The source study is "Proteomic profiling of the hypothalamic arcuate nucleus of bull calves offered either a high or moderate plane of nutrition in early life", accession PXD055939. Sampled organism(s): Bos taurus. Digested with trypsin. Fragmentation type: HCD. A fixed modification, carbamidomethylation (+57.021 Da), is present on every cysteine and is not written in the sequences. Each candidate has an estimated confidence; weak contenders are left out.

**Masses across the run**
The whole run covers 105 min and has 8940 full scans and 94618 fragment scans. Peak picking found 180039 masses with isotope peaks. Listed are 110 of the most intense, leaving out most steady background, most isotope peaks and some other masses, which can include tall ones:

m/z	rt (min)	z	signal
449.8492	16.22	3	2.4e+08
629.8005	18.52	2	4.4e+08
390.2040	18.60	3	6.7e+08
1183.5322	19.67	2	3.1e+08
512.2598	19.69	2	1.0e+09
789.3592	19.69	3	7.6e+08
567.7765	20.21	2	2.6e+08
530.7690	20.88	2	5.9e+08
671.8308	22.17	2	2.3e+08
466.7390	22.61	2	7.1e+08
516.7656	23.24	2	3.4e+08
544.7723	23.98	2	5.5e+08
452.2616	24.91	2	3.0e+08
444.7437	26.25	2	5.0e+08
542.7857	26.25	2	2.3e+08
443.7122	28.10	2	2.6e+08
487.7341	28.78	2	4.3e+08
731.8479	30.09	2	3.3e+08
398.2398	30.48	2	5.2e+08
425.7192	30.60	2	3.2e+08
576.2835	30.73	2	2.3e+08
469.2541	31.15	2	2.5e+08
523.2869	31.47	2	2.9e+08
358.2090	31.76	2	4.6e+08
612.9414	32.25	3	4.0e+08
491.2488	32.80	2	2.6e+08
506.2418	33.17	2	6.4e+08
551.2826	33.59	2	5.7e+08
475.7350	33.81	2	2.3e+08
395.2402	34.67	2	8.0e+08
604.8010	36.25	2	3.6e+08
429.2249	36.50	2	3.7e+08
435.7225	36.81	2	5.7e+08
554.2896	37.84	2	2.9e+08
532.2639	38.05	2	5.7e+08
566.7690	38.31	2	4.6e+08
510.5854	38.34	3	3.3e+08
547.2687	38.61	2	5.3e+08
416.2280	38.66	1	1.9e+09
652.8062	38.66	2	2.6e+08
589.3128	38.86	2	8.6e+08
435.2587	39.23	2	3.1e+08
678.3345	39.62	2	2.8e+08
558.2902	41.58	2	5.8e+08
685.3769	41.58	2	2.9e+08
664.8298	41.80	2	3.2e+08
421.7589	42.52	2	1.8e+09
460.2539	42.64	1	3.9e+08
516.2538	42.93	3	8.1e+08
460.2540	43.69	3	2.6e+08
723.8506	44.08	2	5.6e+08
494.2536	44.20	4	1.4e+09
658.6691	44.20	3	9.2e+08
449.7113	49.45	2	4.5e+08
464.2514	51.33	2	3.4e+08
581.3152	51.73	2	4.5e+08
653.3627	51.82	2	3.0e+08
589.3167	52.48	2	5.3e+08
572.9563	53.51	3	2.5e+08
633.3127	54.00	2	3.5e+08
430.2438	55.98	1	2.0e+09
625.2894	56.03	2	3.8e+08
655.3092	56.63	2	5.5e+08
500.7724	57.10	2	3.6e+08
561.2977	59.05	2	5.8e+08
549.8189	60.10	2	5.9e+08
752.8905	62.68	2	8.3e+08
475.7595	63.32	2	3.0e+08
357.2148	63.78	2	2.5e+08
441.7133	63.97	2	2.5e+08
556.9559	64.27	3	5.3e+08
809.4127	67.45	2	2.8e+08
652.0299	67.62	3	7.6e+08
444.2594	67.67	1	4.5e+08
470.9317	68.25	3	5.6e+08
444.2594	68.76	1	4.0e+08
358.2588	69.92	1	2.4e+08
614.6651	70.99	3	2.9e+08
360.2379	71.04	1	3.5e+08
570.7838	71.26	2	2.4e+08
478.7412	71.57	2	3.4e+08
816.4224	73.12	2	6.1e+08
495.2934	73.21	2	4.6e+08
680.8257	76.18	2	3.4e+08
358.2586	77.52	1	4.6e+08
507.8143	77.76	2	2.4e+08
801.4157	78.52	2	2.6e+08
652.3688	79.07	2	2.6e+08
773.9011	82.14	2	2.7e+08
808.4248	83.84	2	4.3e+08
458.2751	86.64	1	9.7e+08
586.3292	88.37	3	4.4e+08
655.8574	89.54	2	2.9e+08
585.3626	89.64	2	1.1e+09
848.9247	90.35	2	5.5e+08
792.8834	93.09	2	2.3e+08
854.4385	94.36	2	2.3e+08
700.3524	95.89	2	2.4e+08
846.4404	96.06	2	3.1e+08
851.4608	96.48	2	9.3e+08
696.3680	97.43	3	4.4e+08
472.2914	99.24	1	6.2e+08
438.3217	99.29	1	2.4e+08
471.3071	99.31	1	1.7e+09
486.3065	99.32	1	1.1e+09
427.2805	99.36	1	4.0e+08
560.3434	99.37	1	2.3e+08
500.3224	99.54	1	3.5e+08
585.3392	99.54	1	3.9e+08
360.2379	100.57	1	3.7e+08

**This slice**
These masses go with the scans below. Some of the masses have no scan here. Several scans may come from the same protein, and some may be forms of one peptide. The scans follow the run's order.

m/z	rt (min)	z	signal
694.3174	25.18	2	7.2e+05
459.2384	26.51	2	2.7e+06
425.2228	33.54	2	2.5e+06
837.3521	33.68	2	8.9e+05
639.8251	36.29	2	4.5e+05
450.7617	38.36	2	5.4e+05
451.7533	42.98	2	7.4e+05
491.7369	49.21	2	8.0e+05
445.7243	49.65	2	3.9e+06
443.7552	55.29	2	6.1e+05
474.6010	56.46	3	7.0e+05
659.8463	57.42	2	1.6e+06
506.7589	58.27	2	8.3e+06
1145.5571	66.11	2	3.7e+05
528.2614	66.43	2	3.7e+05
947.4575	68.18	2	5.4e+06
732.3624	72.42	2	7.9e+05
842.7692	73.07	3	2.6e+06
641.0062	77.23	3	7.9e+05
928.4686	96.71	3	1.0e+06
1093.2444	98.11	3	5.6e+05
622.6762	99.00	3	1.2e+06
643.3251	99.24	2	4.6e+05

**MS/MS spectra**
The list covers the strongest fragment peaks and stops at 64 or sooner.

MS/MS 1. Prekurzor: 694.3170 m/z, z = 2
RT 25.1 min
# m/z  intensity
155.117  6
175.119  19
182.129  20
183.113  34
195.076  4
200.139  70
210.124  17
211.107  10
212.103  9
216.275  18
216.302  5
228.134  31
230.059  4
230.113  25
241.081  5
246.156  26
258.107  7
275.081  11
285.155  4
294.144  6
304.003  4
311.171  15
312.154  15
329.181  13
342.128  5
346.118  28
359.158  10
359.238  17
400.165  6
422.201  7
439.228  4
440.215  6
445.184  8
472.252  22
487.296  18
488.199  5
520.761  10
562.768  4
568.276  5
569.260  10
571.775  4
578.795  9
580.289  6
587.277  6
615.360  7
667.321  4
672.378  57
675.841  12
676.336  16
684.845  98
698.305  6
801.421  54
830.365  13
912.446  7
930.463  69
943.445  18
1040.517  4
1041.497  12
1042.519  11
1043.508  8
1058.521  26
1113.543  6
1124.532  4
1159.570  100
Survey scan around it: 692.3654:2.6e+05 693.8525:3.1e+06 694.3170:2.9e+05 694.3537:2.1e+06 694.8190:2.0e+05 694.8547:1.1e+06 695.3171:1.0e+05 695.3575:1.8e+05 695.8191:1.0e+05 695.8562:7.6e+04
Sequence: CNAVINEDPNNK
Est. probability: 90%
Protein: plus-end-directed kinesin ATPase (KIF1A, A0A3Q1M6P0)
Explained peaks:
b2 275.081
b3 346.118
b4 445.184
y4 472.252
y5 587.277
y6-H2O 698.305
y7 830.365
y8 943.445
y9 1042.519
y10 1113.543
Further peaks fit a co-eluting peptide: QVTQEEGQQLAR/2 at m/z 693.85, with y1 175.119, b2 228.134, y2 246.156, b3 329.181, y3 359.238, y4 487.296, y5 615.360, y6 672.378, y7 801.421, y8 930.463, y9 1058.521, y10 1159.570

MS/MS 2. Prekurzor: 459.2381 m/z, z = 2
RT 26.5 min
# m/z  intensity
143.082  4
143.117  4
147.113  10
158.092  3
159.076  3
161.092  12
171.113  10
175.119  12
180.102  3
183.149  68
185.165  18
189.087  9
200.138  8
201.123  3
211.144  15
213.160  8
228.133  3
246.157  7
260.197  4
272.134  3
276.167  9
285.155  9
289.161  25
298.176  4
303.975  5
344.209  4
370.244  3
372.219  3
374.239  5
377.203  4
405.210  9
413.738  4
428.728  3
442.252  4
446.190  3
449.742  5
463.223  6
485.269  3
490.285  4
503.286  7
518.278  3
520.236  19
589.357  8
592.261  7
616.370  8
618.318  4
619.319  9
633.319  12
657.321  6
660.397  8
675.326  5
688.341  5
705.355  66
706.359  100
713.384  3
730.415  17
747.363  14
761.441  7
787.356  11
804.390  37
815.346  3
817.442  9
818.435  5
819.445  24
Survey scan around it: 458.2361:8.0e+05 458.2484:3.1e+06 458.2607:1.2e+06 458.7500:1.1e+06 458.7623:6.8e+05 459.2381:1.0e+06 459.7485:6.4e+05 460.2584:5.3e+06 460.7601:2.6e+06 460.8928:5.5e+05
Sequence: LGNLDETR
Est. probability: 99%
Protein: Corticoliberin (CRH, Q95MI6)
Explained peaks:
a2 143.117
y1-NH3 158.092
b2 171.113
y1 175.119
y2 276.167
b3 285.155
y3 405.210
y4 520.236
y5 633.319
y6 747.363
y7-NH3 787.356
y7 804.390
Further peaks fit a co-eluting peptide: TSNLENIK/2 at m/z 459.75, with y1 147.113, b2 189.087, y2 260.197, y3 374.239, y4 503.286, y5 616.370, y7 817.442

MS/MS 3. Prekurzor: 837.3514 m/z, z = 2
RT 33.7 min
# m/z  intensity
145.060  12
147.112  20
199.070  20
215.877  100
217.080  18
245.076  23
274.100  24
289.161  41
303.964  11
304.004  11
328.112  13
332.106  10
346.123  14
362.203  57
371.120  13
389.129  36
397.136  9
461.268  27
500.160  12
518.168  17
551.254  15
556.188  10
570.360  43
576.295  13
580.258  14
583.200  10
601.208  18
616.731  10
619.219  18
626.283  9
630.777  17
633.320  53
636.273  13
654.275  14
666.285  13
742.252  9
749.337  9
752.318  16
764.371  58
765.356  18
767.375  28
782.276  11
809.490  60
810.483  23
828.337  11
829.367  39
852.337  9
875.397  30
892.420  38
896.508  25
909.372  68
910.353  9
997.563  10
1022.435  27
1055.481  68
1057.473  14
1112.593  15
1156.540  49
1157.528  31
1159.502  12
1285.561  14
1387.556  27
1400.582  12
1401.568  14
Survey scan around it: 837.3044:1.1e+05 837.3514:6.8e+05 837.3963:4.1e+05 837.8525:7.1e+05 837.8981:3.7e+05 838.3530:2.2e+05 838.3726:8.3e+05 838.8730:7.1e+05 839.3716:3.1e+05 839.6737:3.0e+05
Sequence: SGEN(deam)ETYQMGDVSQK
Est. probability: 99%
Protein: Single-stranded DNA-binding protein, mitochondrial (SSBP1, Q32PB0)
Explained peaks:
b2 145.060
y1 147.112
int(EN(deam)-CO) 217.080
int(EN(deam)) 245.076
b3 274.100
int(N(deam)ET-H2O) 328.112
int(N(deam)ET) 346.123
y3 362.203
b4-H2O 371.120
b4 389.129
y4 461.268
b5-H2O 500.160
b5 518.168
y5 576.295
b6-H2O 601.208
b6 619.219
y6 633.320
y7 764.371
b7 782.276
p-H2O²⁺ 828.337
y8-NH3 875.397
y8 892.420
b8 910.353
y9 1055.481
y10 1156.540
y11 1285.561
y12 1400.582

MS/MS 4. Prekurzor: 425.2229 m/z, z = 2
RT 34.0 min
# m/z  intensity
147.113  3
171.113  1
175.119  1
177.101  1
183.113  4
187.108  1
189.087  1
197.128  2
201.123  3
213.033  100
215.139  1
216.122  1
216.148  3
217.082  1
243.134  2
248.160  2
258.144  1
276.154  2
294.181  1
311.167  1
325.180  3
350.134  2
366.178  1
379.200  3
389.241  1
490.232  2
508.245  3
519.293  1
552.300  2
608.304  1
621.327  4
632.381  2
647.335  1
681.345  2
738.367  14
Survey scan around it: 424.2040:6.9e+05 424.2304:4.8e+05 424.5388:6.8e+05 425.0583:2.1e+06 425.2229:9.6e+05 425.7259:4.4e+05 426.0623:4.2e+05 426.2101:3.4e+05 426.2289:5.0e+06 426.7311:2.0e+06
Sequence: EVLEMTK
Est. probability: 90%
Protein: Corticoliberin (CRH, Q95MI6)
Explained peaks:
y1 147.113
a2 201.123
y2 248.160
y5²⁺ 311.167
y3 379.200
y4-H2O 490.232
y4 508.245
y5 621.327

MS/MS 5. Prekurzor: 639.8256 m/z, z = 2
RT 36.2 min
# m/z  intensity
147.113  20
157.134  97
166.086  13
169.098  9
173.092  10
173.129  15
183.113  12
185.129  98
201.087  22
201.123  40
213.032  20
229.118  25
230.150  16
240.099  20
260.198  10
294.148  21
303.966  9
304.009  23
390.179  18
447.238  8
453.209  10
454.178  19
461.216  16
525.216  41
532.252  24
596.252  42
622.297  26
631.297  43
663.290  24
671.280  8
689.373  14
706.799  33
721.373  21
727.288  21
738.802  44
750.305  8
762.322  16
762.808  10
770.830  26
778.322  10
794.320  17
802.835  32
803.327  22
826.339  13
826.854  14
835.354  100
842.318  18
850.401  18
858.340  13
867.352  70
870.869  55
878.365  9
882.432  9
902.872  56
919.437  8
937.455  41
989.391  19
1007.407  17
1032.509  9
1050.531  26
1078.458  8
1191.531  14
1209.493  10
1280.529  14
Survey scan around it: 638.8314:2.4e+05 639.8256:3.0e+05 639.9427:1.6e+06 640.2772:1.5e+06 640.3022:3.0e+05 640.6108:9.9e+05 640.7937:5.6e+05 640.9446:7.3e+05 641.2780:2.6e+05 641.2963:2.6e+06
Sequence: EVLSEVSEGTTK
Est. probability: 98%
Protein: Unconventional prefoldin RPB5 interactor (URI1, Q3B7M7)
Explained peaks:
y1 147.113
a2 201.123
b2 229.118
y2-H2O 230.150
y7 721.373
y9-H2O 919.437
y9 937.455
y10 1050.531

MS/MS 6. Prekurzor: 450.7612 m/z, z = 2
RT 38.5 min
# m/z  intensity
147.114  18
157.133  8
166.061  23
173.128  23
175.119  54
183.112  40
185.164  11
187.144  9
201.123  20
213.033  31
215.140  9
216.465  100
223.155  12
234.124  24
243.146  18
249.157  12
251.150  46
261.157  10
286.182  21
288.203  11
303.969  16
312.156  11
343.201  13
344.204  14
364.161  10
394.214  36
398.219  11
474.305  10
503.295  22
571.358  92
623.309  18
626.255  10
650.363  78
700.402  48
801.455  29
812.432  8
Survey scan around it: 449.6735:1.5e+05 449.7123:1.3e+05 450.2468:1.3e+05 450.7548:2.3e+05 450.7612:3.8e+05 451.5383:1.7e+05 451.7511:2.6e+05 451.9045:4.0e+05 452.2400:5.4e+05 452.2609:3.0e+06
Sequence: VTEPSVLR
Est. probability: 99%
Protein: plus-end-directed kinesin ATPase (KIF1A, A0A3Q1M6P0)
Explained peaks:
a2 173.128
y1 175.119
b2-H2O 183.112
b2 201.123
y5²⁺ 286.182
y2 288.203
b3-H2O 312.156
y4 474.305
y5 571.358
y6 700.402
y7 801.455

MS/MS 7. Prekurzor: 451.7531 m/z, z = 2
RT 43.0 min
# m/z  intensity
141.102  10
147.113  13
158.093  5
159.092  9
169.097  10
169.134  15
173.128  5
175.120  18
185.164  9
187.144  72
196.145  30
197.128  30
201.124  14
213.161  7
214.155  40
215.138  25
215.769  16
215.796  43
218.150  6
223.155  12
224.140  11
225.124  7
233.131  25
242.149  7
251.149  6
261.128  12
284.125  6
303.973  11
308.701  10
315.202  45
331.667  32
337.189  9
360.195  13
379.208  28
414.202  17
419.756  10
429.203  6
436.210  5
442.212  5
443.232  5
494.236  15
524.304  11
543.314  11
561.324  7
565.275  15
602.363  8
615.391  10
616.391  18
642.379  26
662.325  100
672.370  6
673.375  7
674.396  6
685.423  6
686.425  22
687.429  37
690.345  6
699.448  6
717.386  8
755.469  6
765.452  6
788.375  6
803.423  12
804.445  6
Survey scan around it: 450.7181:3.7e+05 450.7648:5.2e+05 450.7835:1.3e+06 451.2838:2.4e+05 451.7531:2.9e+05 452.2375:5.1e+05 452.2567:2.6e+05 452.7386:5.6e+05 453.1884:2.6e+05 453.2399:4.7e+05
Sequence: M(ox)LVIDPAK
Est. probability: 65%
Next best: M(ox)LVLDPAK [25%]; M(ox)LVVEPAK [10%]
Protein: Stress-activated protein kinase JNK (MAPK10, A0A3Q1LRM6)
Explained peaks, assuming the first:
y1 147.113
b2-CH4SO 197.128
y2-NH3 201.124
y2 218.150
a2 233.131
b2 261.128
y3 315.202
b3 360.195
p-CH4SO²⁺ 419.756
b5-CH4SO 524.304
y5 543.314
y6 642.379
y7 755.469

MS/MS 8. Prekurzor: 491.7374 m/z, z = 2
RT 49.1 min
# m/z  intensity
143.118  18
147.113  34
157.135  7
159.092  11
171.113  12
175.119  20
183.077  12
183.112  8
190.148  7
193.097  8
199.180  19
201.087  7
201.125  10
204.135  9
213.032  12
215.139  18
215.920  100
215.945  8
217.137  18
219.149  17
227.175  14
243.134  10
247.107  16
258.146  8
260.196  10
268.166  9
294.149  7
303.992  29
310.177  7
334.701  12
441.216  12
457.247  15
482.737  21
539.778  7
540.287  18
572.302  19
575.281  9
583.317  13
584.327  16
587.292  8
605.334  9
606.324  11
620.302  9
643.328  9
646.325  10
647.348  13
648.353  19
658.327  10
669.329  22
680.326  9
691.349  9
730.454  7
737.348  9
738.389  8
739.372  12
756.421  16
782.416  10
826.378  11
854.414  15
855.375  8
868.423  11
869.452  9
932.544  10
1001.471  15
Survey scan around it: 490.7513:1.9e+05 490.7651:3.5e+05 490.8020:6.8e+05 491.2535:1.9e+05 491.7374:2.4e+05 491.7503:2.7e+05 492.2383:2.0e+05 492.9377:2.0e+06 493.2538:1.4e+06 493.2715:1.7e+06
Sequence: QYAYFYK
Est. probability: 90%
Protein: protein-histidine N-methyltransferase (SETD3, F6R2J7)
Explained peaks:
y1 147.113
y2 310.177
y3 457.247
p-H2O²⁺ 482.737
y4 620.302
y5 691.349
y6 854.414

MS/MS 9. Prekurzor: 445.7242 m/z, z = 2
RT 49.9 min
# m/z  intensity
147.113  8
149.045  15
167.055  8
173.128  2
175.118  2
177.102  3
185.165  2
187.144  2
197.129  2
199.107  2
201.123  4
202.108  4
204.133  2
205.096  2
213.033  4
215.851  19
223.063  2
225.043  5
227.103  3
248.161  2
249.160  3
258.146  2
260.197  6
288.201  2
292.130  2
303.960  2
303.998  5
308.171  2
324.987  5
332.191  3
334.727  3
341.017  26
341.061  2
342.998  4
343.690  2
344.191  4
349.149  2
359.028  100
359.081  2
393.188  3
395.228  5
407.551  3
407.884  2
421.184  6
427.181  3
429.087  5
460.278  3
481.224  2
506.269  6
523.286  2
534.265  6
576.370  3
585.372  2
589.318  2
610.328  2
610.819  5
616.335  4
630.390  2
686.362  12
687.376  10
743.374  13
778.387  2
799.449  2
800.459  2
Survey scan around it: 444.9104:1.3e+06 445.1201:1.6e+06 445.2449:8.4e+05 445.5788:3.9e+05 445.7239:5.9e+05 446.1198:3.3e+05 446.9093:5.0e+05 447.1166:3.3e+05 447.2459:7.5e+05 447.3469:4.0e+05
Sequence: FGYQFTK
Est. probability: 90%
Protein: Tropomodulin 2 (TMOD2, A0AAA9S6S8)
Explained peaks:
y1 147.113
a2 177.102
b2 205.096
y2 248.161
y3 395.228
y4-NH3 506.269
y4 523.286
y5 686.362
y6 743.374

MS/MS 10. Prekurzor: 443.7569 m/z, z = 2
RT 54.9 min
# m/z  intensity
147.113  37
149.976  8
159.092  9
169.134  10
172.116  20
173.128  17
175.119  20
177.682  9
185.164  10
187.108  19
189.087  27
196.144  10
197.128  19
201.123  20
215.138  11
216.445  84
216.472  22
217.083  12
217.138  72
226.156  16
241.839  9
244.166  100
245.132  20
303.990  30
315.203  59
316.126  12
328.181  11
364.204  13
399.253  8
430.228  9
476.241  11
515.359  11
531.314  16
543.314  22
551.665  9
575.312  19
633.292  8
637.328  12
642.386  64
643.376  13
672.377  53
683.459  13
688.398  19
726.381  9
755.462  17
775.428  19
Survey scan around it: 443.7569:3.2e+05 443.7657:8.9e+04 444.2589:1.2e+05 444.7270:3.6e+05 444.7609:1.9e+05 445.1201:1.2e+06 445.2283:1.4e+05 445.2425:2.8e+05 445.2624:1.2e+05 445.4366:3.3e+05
Sequence: MLVIDPAK
Est. probability: 70%
Next best: MLVLDPAK [25%]
Protein: Stress-activated protein kinase JNK (MAPK10, A0A3Q1LRM6)
Explained peaks, assuming the first:
y1 147.113
y2-NH3 201.123
a2 217.138
b2 245.132
y3 315.203
y4 430.228
y5 543.314
y6 642.386
y7 755.462

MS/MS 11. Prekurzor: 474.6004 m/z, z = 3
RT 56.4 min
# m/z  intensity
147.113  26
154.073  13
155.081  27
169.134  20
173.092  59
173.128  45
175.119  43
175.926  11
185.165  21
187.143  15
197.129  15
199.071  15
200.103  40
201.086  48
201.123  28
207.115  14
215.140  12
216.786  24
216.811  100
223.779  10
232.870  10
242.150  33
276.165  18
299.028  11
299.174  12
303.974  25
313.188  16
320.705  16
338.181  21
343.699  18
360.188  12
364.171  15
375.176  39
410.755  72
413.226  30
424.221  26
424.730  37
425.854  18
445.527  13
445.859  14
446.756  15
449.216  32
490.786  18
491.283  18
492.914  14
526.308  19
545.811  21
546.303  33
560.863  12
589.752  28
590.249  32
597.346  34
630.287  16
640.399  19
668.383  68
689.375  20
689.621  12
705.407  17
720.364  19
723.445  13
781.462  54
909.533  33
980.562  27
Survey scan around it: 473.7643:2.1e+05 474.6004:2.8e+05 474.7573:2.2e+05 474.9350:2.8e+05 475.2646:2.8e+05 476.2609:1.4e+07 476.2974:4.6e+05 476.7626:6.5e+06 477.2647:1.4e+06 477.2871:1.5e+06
Sequence: AELQAQLAALHTR
Est. probability: 99%
Protein: Golgin A3 (GOLGA3, A0AAA9SFD3)
Explained peaks:
a2 173.092
y1 175.119
b2 201.086
y3²⁺ 207.115
y2 276.165
y5²⁺ 299.174
int(LQA) 313.188
y3 413.226
b4-H2O 424.221
y8-NH3²⁺ 446.756
y9²⁺ 490.786
y4 526.308
y10-H2O²⁺ 545.811
y10-NH3²⁺ 546.303
y5 597.346
y6 668.383
y7 781.462
y8 909.533
y9 980.562

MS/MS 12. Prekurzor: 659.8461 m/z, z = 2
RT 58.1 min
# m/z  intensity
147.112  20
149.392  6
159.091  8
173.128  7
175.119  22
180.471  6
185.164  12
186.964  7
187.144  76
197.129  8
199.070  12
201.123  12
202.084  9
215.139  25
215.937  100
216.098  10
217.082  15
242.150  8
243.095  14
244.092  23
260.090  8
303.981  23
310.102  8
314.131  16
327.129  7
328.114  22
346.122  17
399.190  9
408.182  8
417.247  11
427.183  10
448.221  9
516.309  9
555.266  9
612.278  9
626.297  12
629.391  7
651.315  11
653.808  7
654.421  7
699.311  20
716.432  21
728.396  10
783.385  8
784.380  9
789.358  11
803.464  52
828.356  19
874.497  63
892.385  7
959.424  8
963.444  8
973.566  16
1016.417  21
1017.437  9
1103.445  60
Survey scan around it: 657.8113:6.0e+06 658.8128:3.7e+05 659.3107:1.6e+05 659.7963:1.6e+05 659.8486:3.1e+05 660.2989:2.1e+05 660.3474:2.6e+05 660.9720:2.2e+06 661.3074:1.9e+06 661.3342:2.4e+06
Sequence: ESEVASSLVLER
Est. probability: 99%
Protein: Single-stranded DNA-binding protein, mitochondrial (SSBP1, Q32PB0)
Explained peaks:
y1 175.119
b2-H2O 199.070
b2 217.082
b3-H2O 328.114
b3 346.122
y3 417.247
b4-H2O 427.183
y4 516.309
y5 629.391
y6 716.432
y7 803.464
y8 874.497
y9 973.566

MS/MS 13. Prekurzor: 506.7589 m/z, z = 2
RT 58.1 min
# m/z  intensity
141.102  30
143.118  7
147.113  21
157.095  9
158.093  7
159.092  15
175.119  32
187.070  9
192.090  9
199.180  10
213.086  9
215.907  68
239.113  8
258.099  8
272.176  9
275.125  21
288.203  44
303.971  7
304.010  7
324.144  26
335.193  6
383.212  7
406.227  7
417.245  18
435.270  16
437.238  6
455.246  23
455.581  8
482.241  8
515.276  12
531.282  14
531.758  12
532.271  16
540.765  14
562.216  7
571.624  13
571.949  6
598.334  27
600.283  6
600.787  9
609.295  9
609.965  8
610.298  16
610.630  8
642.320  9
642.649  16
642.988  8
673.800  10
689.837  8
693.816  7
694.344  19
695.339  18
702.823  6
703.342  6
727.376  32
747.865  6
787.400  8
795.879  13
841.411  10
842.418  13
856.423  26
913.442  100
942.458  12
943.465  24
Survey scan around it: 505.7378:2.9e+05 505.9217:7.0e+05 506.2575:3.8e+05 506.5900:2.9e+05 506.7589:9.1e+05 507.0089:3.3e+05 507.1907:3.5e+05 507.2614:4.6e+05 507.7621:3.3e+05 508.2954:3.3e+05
Sequence: VGEEYFLR
Est. probability: 99%
Protein: Corticoliberin (CRH, Q95MI6)
Explained peaks:
b2 157.095
y1-NH3 158.093
y1 175.119
y2 288.203
y3 435.270
y4 598.334
y5 727.376
y6 856.423
y7 913.442

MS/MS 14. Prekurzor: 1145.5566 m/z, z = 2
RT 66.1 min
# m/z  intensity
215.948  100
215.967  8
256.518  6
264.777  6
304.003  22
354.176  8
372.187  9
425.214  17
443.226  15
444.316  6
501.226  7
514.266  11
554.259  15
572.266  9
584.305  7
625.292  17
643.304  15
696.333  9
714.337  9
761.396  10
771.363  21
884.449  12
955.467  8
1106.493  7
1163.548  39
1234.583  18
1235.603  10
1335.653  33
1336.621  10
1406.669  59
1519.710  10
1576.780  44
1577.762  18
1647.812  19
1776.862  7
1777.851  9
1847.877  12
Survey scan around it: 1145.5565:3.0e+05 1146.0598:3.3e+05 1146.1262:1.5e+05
Sequence: AAAASAAEAGIATAGTEDSDDALLK
Est. probability: 99%
Protein: 26S proteasome non-ATPase regulatory subunit 4 (PSMD4, Q58DA0)
Explained peaks:
b5-H2O 354.176
b5 372.187
b6-H2O 425.214
b6 443.226
y4 444.316
b7 514.266
b8-H2O 625.292
b8 643.304
b9-H2O 696.333
b9 714.337
y7 761.396
b10 771.363
b11 884.449
b12 955.467
y11 1163.548
y12 1234.583
y13 1335.653
y14 1406.669
y16 1576.780
y17 1647.812
y18 1776.862
y18 iso1 1777.851
y19 1847.877

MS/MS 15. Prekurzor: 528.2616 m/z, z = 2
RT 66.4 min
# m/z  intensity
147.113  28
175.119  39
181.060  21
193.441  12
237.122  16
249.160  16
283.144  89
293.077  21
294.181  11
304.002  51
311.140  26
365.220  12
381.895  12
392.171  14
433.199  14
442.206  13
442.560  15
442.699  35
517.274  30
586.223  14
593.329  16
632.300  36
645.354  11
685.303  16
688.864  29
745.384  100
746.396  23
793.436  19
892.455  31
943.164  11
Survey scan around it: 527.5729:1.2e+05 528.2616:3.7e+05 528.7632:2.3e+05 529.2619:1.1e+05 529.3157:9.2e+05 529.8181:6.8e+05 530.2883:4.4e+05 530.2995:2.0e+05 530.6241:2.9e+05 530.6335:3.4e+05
Sequence: YFLDNLDR
Est. probability: 99%
Protein: G protein subunit alpha 12 (GNA12, E1BIL1)
Explained peaks:
y1 175.119
a2 283.144
b2 311.140
y4 517.274
y5 632.300
y6 745.384
y7 892.455

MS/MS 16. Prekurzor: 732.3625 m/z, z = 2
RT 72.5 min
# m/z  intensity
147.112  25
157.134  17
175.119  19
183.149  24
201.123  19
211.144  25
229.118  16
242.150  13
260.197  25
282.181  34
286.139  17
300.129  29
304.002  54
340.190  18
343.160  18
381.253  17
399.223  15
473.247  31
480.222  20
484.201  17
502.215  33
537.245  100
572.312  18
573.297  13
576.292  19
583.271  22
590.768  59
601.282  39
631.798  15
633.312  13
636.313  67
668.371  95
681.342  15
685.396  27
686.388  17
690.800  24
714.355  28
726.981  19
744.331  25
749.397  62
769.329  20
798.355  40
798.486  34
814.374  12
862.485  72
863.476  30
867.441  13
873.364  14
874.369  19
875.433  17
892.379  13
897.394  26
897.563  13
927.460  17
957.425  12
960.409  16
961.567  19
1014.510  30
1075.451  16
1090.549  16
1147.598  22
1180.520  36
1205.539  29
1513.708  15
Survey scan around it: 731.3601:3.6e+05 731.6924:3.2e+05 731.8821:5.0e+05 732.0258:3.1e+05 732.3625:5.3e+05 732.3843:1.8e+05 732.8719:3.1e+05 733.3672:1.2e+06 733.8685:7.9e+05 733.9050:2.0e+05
Sequence: LGIPWQYSENEK
Est. probability: 90%
Protein: G protein subunit alpha 12 (GNA12, E1BIL1)
Explained peaks:
y1 147.112
b4 381.253
y4-NH3 502.215
y9²⁺ 590.768
y6 769.329
y7 897.394
b8-H2O 927.460
y9 1180.520
Further peaks fit a co-eluting peptide: SDIGEVILVGGM(ox)TR/2 at m/z 731.88, with y1 175.119, y4 480.222, y5 537.245, b6 601.282, y6 636.313, y7 749.397, y8 862.485

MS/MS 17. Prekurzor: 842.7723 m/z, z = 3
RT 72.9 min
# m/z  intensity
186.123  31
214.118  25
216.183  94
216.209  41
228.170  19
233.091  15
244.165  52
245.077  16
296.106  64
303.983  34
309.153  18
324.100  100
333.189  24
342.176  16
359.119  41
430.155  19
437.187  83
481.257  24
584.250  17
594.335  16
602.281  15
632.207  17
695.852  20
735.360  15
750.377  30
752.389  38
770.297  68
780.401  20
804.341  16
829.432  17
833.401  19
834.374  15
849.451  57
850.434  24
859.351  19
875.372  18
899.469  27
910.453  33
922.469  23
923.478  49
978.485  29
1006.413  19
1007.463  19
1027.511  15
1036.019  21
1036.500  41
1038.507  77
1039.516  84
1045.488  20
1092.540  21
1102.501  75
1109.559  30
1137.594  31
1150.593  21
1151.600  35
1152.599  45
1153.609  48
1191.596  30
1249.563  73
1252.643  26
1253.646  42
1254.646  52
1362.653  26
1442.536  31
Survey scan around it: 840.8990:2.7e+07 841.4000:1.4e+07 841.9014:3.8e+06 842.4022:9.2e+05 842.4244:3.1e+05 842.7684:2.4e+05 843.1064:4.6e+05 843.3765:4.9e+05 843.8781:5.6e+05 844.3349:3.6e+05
Sequence: VKPVFEEPPNPTNVEVSLQQM(ox)K
Est. probability: 90%
Protein: Tropomodulin 2 (TMOD2, A0AAA9S6S8)
Explained peaks:
b2 228.170
y6 750.377
y13²⁺ 752.389
b7 829.432
y7 849.451
b17-H2O²⁺ 923.478
y8 978.485
y19-H2O²⁺ 1092.540
b10 1137.594
y10 1191.596
Further peaks fit a co-eluting peptide: CYLFGGLANDSEDPK/2 at m/z 843.38, with y2 244.165, b2 324.100, b3 437.187, b4 584.250, y8 875.372, y11 1102.501, y12 1249.563, y13 1362.653

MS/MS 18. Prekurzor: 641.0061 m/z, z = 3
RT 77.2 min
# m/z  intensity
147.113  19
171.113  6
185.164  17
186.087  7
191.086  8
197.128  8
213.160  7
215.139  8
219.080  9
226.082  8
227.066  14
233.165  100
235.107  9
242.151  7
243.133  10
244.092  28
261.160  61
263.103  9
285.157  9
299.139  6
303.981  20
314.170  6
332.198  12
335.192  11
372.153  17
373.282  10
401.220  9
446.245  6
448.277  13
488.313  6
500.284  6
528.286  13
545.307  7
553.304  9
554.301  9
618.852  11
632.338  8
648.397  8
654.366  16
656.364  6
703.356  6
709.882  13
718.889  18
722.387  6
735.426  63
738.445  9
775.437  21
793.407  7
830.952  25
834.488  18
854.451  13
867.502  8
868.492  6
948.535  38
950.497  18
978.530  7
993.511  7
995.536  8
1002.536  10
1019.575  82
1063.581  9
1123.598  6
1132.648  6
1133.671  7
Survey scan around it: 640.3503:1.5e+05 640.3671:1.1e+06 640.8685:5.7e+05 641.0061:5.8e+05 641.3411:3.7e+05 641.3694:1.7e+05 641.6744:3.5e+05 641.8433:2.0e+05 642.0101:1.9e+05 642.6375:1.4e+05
Sequence: DQQLEALQQEHLDLLK
Est. probability: 99%
Protein: Golgin A3 (GOLGA3, A0AAA9SFD3)
Explained peaks:
y1 147.113
b2-H2O 226.082
b2-NH3 227.066
b2 244.092
int(LEA) 314.170
b3 372.153
y3 373.282
y4 488.313
y9-H2O²⁺ 553.304
y10²⁺ 618.852
y11²⁺ 654.366
y12-H2O²⁺ 709.882
y12²⁺ 718.889
y6 738.445
y13²⁺ 775.437
y14-NH3²⁺ 830.952
y7 867.502
y8-NH3 978.530
y8 995.536
y9 1123.598
Further peaks fit a co-eluting peptide: FLANVSTVLTSK/2 at m/z 640.37, with b2 261.160, b3 332.198, y3 335.192, y4 448.277, b5 545.307, b6 632.338, y6 648.397, y7 735.426, y8 834.488, y9 948.535, y10 1019.575

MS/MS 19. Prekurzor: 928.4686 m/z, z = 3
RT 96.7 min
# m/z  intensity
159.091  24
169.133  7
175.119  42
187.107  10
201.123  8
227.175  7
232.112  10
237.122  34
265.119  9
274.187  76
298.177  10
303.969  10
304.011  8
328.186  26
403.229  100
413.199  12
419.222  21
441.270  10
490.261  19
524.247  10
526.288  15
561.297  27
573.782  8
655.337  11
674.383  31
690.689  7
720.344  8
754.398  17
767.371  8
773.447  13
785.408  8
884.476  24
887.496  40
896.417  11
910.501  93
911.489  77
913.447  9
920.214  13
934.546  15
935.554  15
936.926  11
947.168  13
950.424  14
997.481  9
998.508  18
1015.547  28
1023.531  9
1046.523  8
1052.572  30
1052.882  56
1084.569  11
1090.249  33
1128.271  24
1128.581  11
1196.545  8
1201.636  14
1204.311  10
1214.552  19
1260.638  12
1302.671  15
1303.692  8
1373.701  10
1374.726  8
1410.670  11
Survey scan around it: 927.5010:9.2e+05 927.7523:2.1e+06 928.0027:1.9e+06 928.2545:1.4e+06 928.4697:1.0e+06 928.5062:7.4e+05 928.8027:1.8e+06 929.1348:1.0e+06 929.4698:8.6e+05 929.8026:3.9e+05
Sequence: TYPEWHVATEPVATWQNVLAAGSQK
Est. probability: 99%
Protein: Deoxyguanosine kinase (DGUOK, A0AAA9SB42)
Explained peaks:
imm W 159.091
a2 237.122
b2 265.119
y4 419.222
y5 490.261
y6 561.297
y7 674.383
int(PEWHVA) 720.344
y8 773.447
y15²⁺ 785.408
y9 887.496
y10-NH3 998.508
y10 1015.547
b10-H2O 1196.545
y11 1201.636
b10 1214.552
y12 1302.671
y13 1373.701
b12 1410.670

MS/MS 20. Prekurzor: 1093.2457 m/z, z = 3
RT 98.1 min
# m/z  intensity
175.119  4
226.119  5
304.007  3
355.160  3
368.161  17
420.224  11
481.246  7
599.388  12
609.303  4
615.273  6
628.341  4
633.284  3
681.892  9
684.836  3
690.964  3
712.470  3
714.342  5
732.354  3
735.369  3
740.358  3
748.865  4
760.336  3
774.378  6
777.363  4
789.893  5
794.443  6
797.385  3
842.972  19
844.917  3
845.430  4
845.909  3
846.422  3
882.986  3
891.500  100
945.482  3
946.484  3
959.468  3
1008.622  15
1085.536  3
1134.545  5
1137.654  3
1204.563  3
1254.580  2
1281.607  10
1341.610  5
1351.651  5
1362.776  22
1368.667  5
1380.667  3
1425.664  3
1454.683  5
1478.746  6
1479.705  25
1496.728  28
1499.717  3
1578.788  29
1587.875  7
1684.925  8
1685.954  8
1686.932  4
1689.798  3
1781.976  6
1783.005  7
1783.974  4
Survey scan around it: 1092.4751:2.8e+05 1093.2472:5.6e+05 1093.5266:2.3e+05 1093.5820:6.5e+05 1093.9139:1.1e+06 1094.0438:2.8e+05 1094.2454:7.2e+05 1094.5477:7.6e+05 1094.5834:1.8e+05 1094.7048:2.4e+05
Sequence: QASQHPQPLSFFQPPPQPQEPQALPTLLR
Est. probability: 90%
Protein: Corticoliberin (CRH, Q95MI6)
Explained peaks:
y1 175.119
int(PQ) 226.119
int(PQE) 355.160
int(QPPP) 420.224
y5 599.388
y12²⁺ 681.892
b12²⁺ 684.836
y6 712.470
b13-NH3²⁺ 740.358
b13²⁺ 748.865
b7-NH3 760.336
b7 777.363
y14²⁺ 794.443
b14²⁺ 797.385
y15²⁺ 842.972
b15²⁺ 845.909
y16-NH3²⁺ 882.986
y16²⁺ 891.500
y9 1008.622
y10 1137.654
b11-NH3 1204.563
b12-NH3 1351.651
y12 1362.776
b12 1368.667
b13-NH3 1479.705
b13 1496.728
y14 1587.875
y15 1684.925
y16 1781.976
Further peaks fit a co-eluting peptide: GYFIQPTVFGDVQDGMTIAK/2 at m/z 1094.05, with b3 368.161, b4 481.246, b5 609.303, y7 735.369, y11 1134.545, y12 1281.607, y15 1578.788

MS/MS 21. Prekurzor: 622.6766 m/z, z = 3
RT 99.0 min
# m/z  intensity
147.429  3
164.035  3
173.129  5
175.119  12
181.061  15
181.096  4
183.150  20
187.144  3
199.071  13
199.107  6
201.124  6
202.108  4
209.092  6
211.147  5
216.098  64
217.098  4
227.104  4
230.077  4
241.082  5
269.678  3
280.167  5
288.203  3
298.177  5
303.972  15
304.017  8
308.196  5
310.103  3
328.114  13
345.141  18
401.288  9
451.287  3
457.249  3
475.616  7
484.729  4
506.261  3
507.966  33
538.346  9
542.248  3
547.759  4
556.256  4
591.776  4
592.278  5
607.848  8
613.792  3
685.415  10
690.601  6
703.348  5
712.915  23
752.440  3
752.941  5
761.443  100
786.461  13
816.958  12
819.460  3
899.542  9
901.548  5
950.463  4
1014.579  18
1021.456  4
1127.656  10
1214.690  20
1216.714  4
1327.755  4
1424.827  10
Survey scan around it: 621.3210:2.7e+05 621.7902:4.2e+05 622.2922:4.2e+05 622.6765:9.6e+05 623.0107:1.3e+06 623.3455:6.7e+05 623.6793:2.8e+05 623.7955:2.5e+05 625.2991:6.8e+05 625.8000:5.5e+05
Sequence: SQEPPISLDLTFHLLR
Est. probability: 99%
Protein: Corticoliberin (CRH, Q95MI6)
Explained peaks:
int(IS-CO) 173.129
y1 175.119
b2-NH3 199.071
int(EP-CO) 199.107
int(IS) 201.124
int(EP-H2O) 209.092
b2 216.098
int(EP) 227.104
y4²⁺ 269.678
int(PIS-H2O) 280.167
y2 288.203
int(PIS) 298.177
int(PPI) 308.196
b3-NH3 328.114
b3 345.141
y3 401.288
y13³⁺ 507.966
y4 538.346
y10²⁺ 607.848
y5 685.415
y12²⁺ 712.915
y13-H2O²⁺ 752.440
y13-H2O²⁺ iso1 752.941
y13²⁺ 761.443
y6 786.461
y14-H2O²⁺ 816.958
y7 899.542
y8 1014.579
y9 1127.656
y10 1214.690
y12 1424.827

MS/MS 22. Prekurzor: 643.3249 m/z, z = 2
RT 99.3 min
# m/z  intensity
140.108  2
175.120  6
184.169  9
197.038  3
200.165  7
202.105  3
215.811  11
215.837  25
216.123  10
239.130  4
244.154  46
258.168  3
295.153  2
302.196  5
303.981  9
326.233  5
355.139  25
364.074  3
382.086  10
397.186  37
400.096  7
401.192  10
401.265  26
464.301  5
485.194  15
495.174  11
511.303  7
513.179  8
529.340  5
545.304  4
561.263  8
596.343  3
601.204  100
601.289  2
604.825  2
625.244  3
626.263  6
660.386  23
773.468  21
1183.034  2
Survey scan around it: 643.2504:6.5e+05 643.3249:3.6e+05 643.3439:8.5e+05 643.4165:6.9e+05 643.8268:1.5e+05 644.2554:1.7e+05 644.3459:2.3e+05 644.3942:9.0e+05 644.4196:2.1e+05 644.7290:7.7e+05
Sequence: none found

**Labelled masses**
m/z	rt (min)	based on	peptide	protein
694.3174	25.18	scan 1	CNAVINEDPNNK	KIF1A
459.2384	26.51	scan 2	LGNLDETR	CRH
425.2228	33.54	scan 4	EVLEMTK	CRH
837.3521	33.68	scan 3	SGEN(deam)ETYQMGDVSQK	SSBP1
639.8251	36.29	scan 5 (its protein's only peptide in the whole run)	EVLSEVSEGTTK	URI1 (rests on one peptide)
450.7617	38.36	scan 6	VTEPSVLR	KIF1A
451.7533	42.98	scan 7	M(ox)LVIDPAK (I or L uncertain)	MAPK10
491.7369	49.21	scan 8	QYAYFYK	SETD3
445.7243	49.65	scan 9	FGYQFTK	TMOD2
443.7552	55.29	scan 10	MLVIDPAK (I or L uncertain)	MAPK10
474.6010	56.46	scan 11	AELQAQLAALHTR	GOLGA3
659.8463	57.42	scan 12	ESEVASSLVLER	SSBP1
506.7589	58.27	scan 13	VGEEYFLR	CRH
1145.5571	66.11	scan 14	AAAASAAEAGIATAGTEDSDDALLK	PSMD4
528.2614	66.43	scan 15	YFLDNLDR	GNA12
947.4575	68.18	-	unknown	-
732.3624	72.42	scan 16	LGIPWQYSENEK	GNA12
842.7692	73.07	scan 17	VKPVFEEPPNPTNVEVSLQQM(ox)K	TMOD2
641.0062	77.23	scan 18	DQQLEALQQEHLDLLK	GOLGA3
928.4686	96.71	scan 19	TYPEWHVATEPVATWQNVLAAGSQK	DGUOK
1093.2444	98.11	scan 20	QASQHPQPLSFFQPPPQPQEPQALPTLLR	CRH
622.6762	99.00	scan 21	SQEPPISLDLTFHLLR	CRH
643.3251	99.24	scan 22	unknown	-

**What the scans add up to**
- Scans 1 and 6: 2 peptides of plus-end-directed kinesin ATPase (KIF1A, A0A3Q1M6P0). These scans cover residues 356-367 and 581-588 of its 1795 residues.
- Scans 2, 4, 13, 20 and 21: 5 peptides of Corticoliberin (CRH, Q95MI6). These scans cover residues 36-80 and 148-170 of its 190 residues.
- Scans 3 and 12: 2 peptides of Single-stranded DNA-binding protein, mitochondrial (SSBP1, Q32PB0). These scans cover residues 17-28 and 67-81 of its 148 residues.
- Scans 9 and 17: 2 peptides of Tropomodulin 2 (TMOD2, A0AAA9S6S8). These scans cover residues 172-193 and 317-323 of its 359 residues.
- Scans 11 and 18: 2 peptides of Golgin A3 (GOLGA3, A0AAA9SFD3). These scans cover residues 425-437 and 698-713 of its 1496 residues.
- Scans 15 and 16: 2 peptides of G protein subunit alpha 12 (GNA12, E1BIL1). These scans cover residues 116-127 and 182-189 of its 382 residues.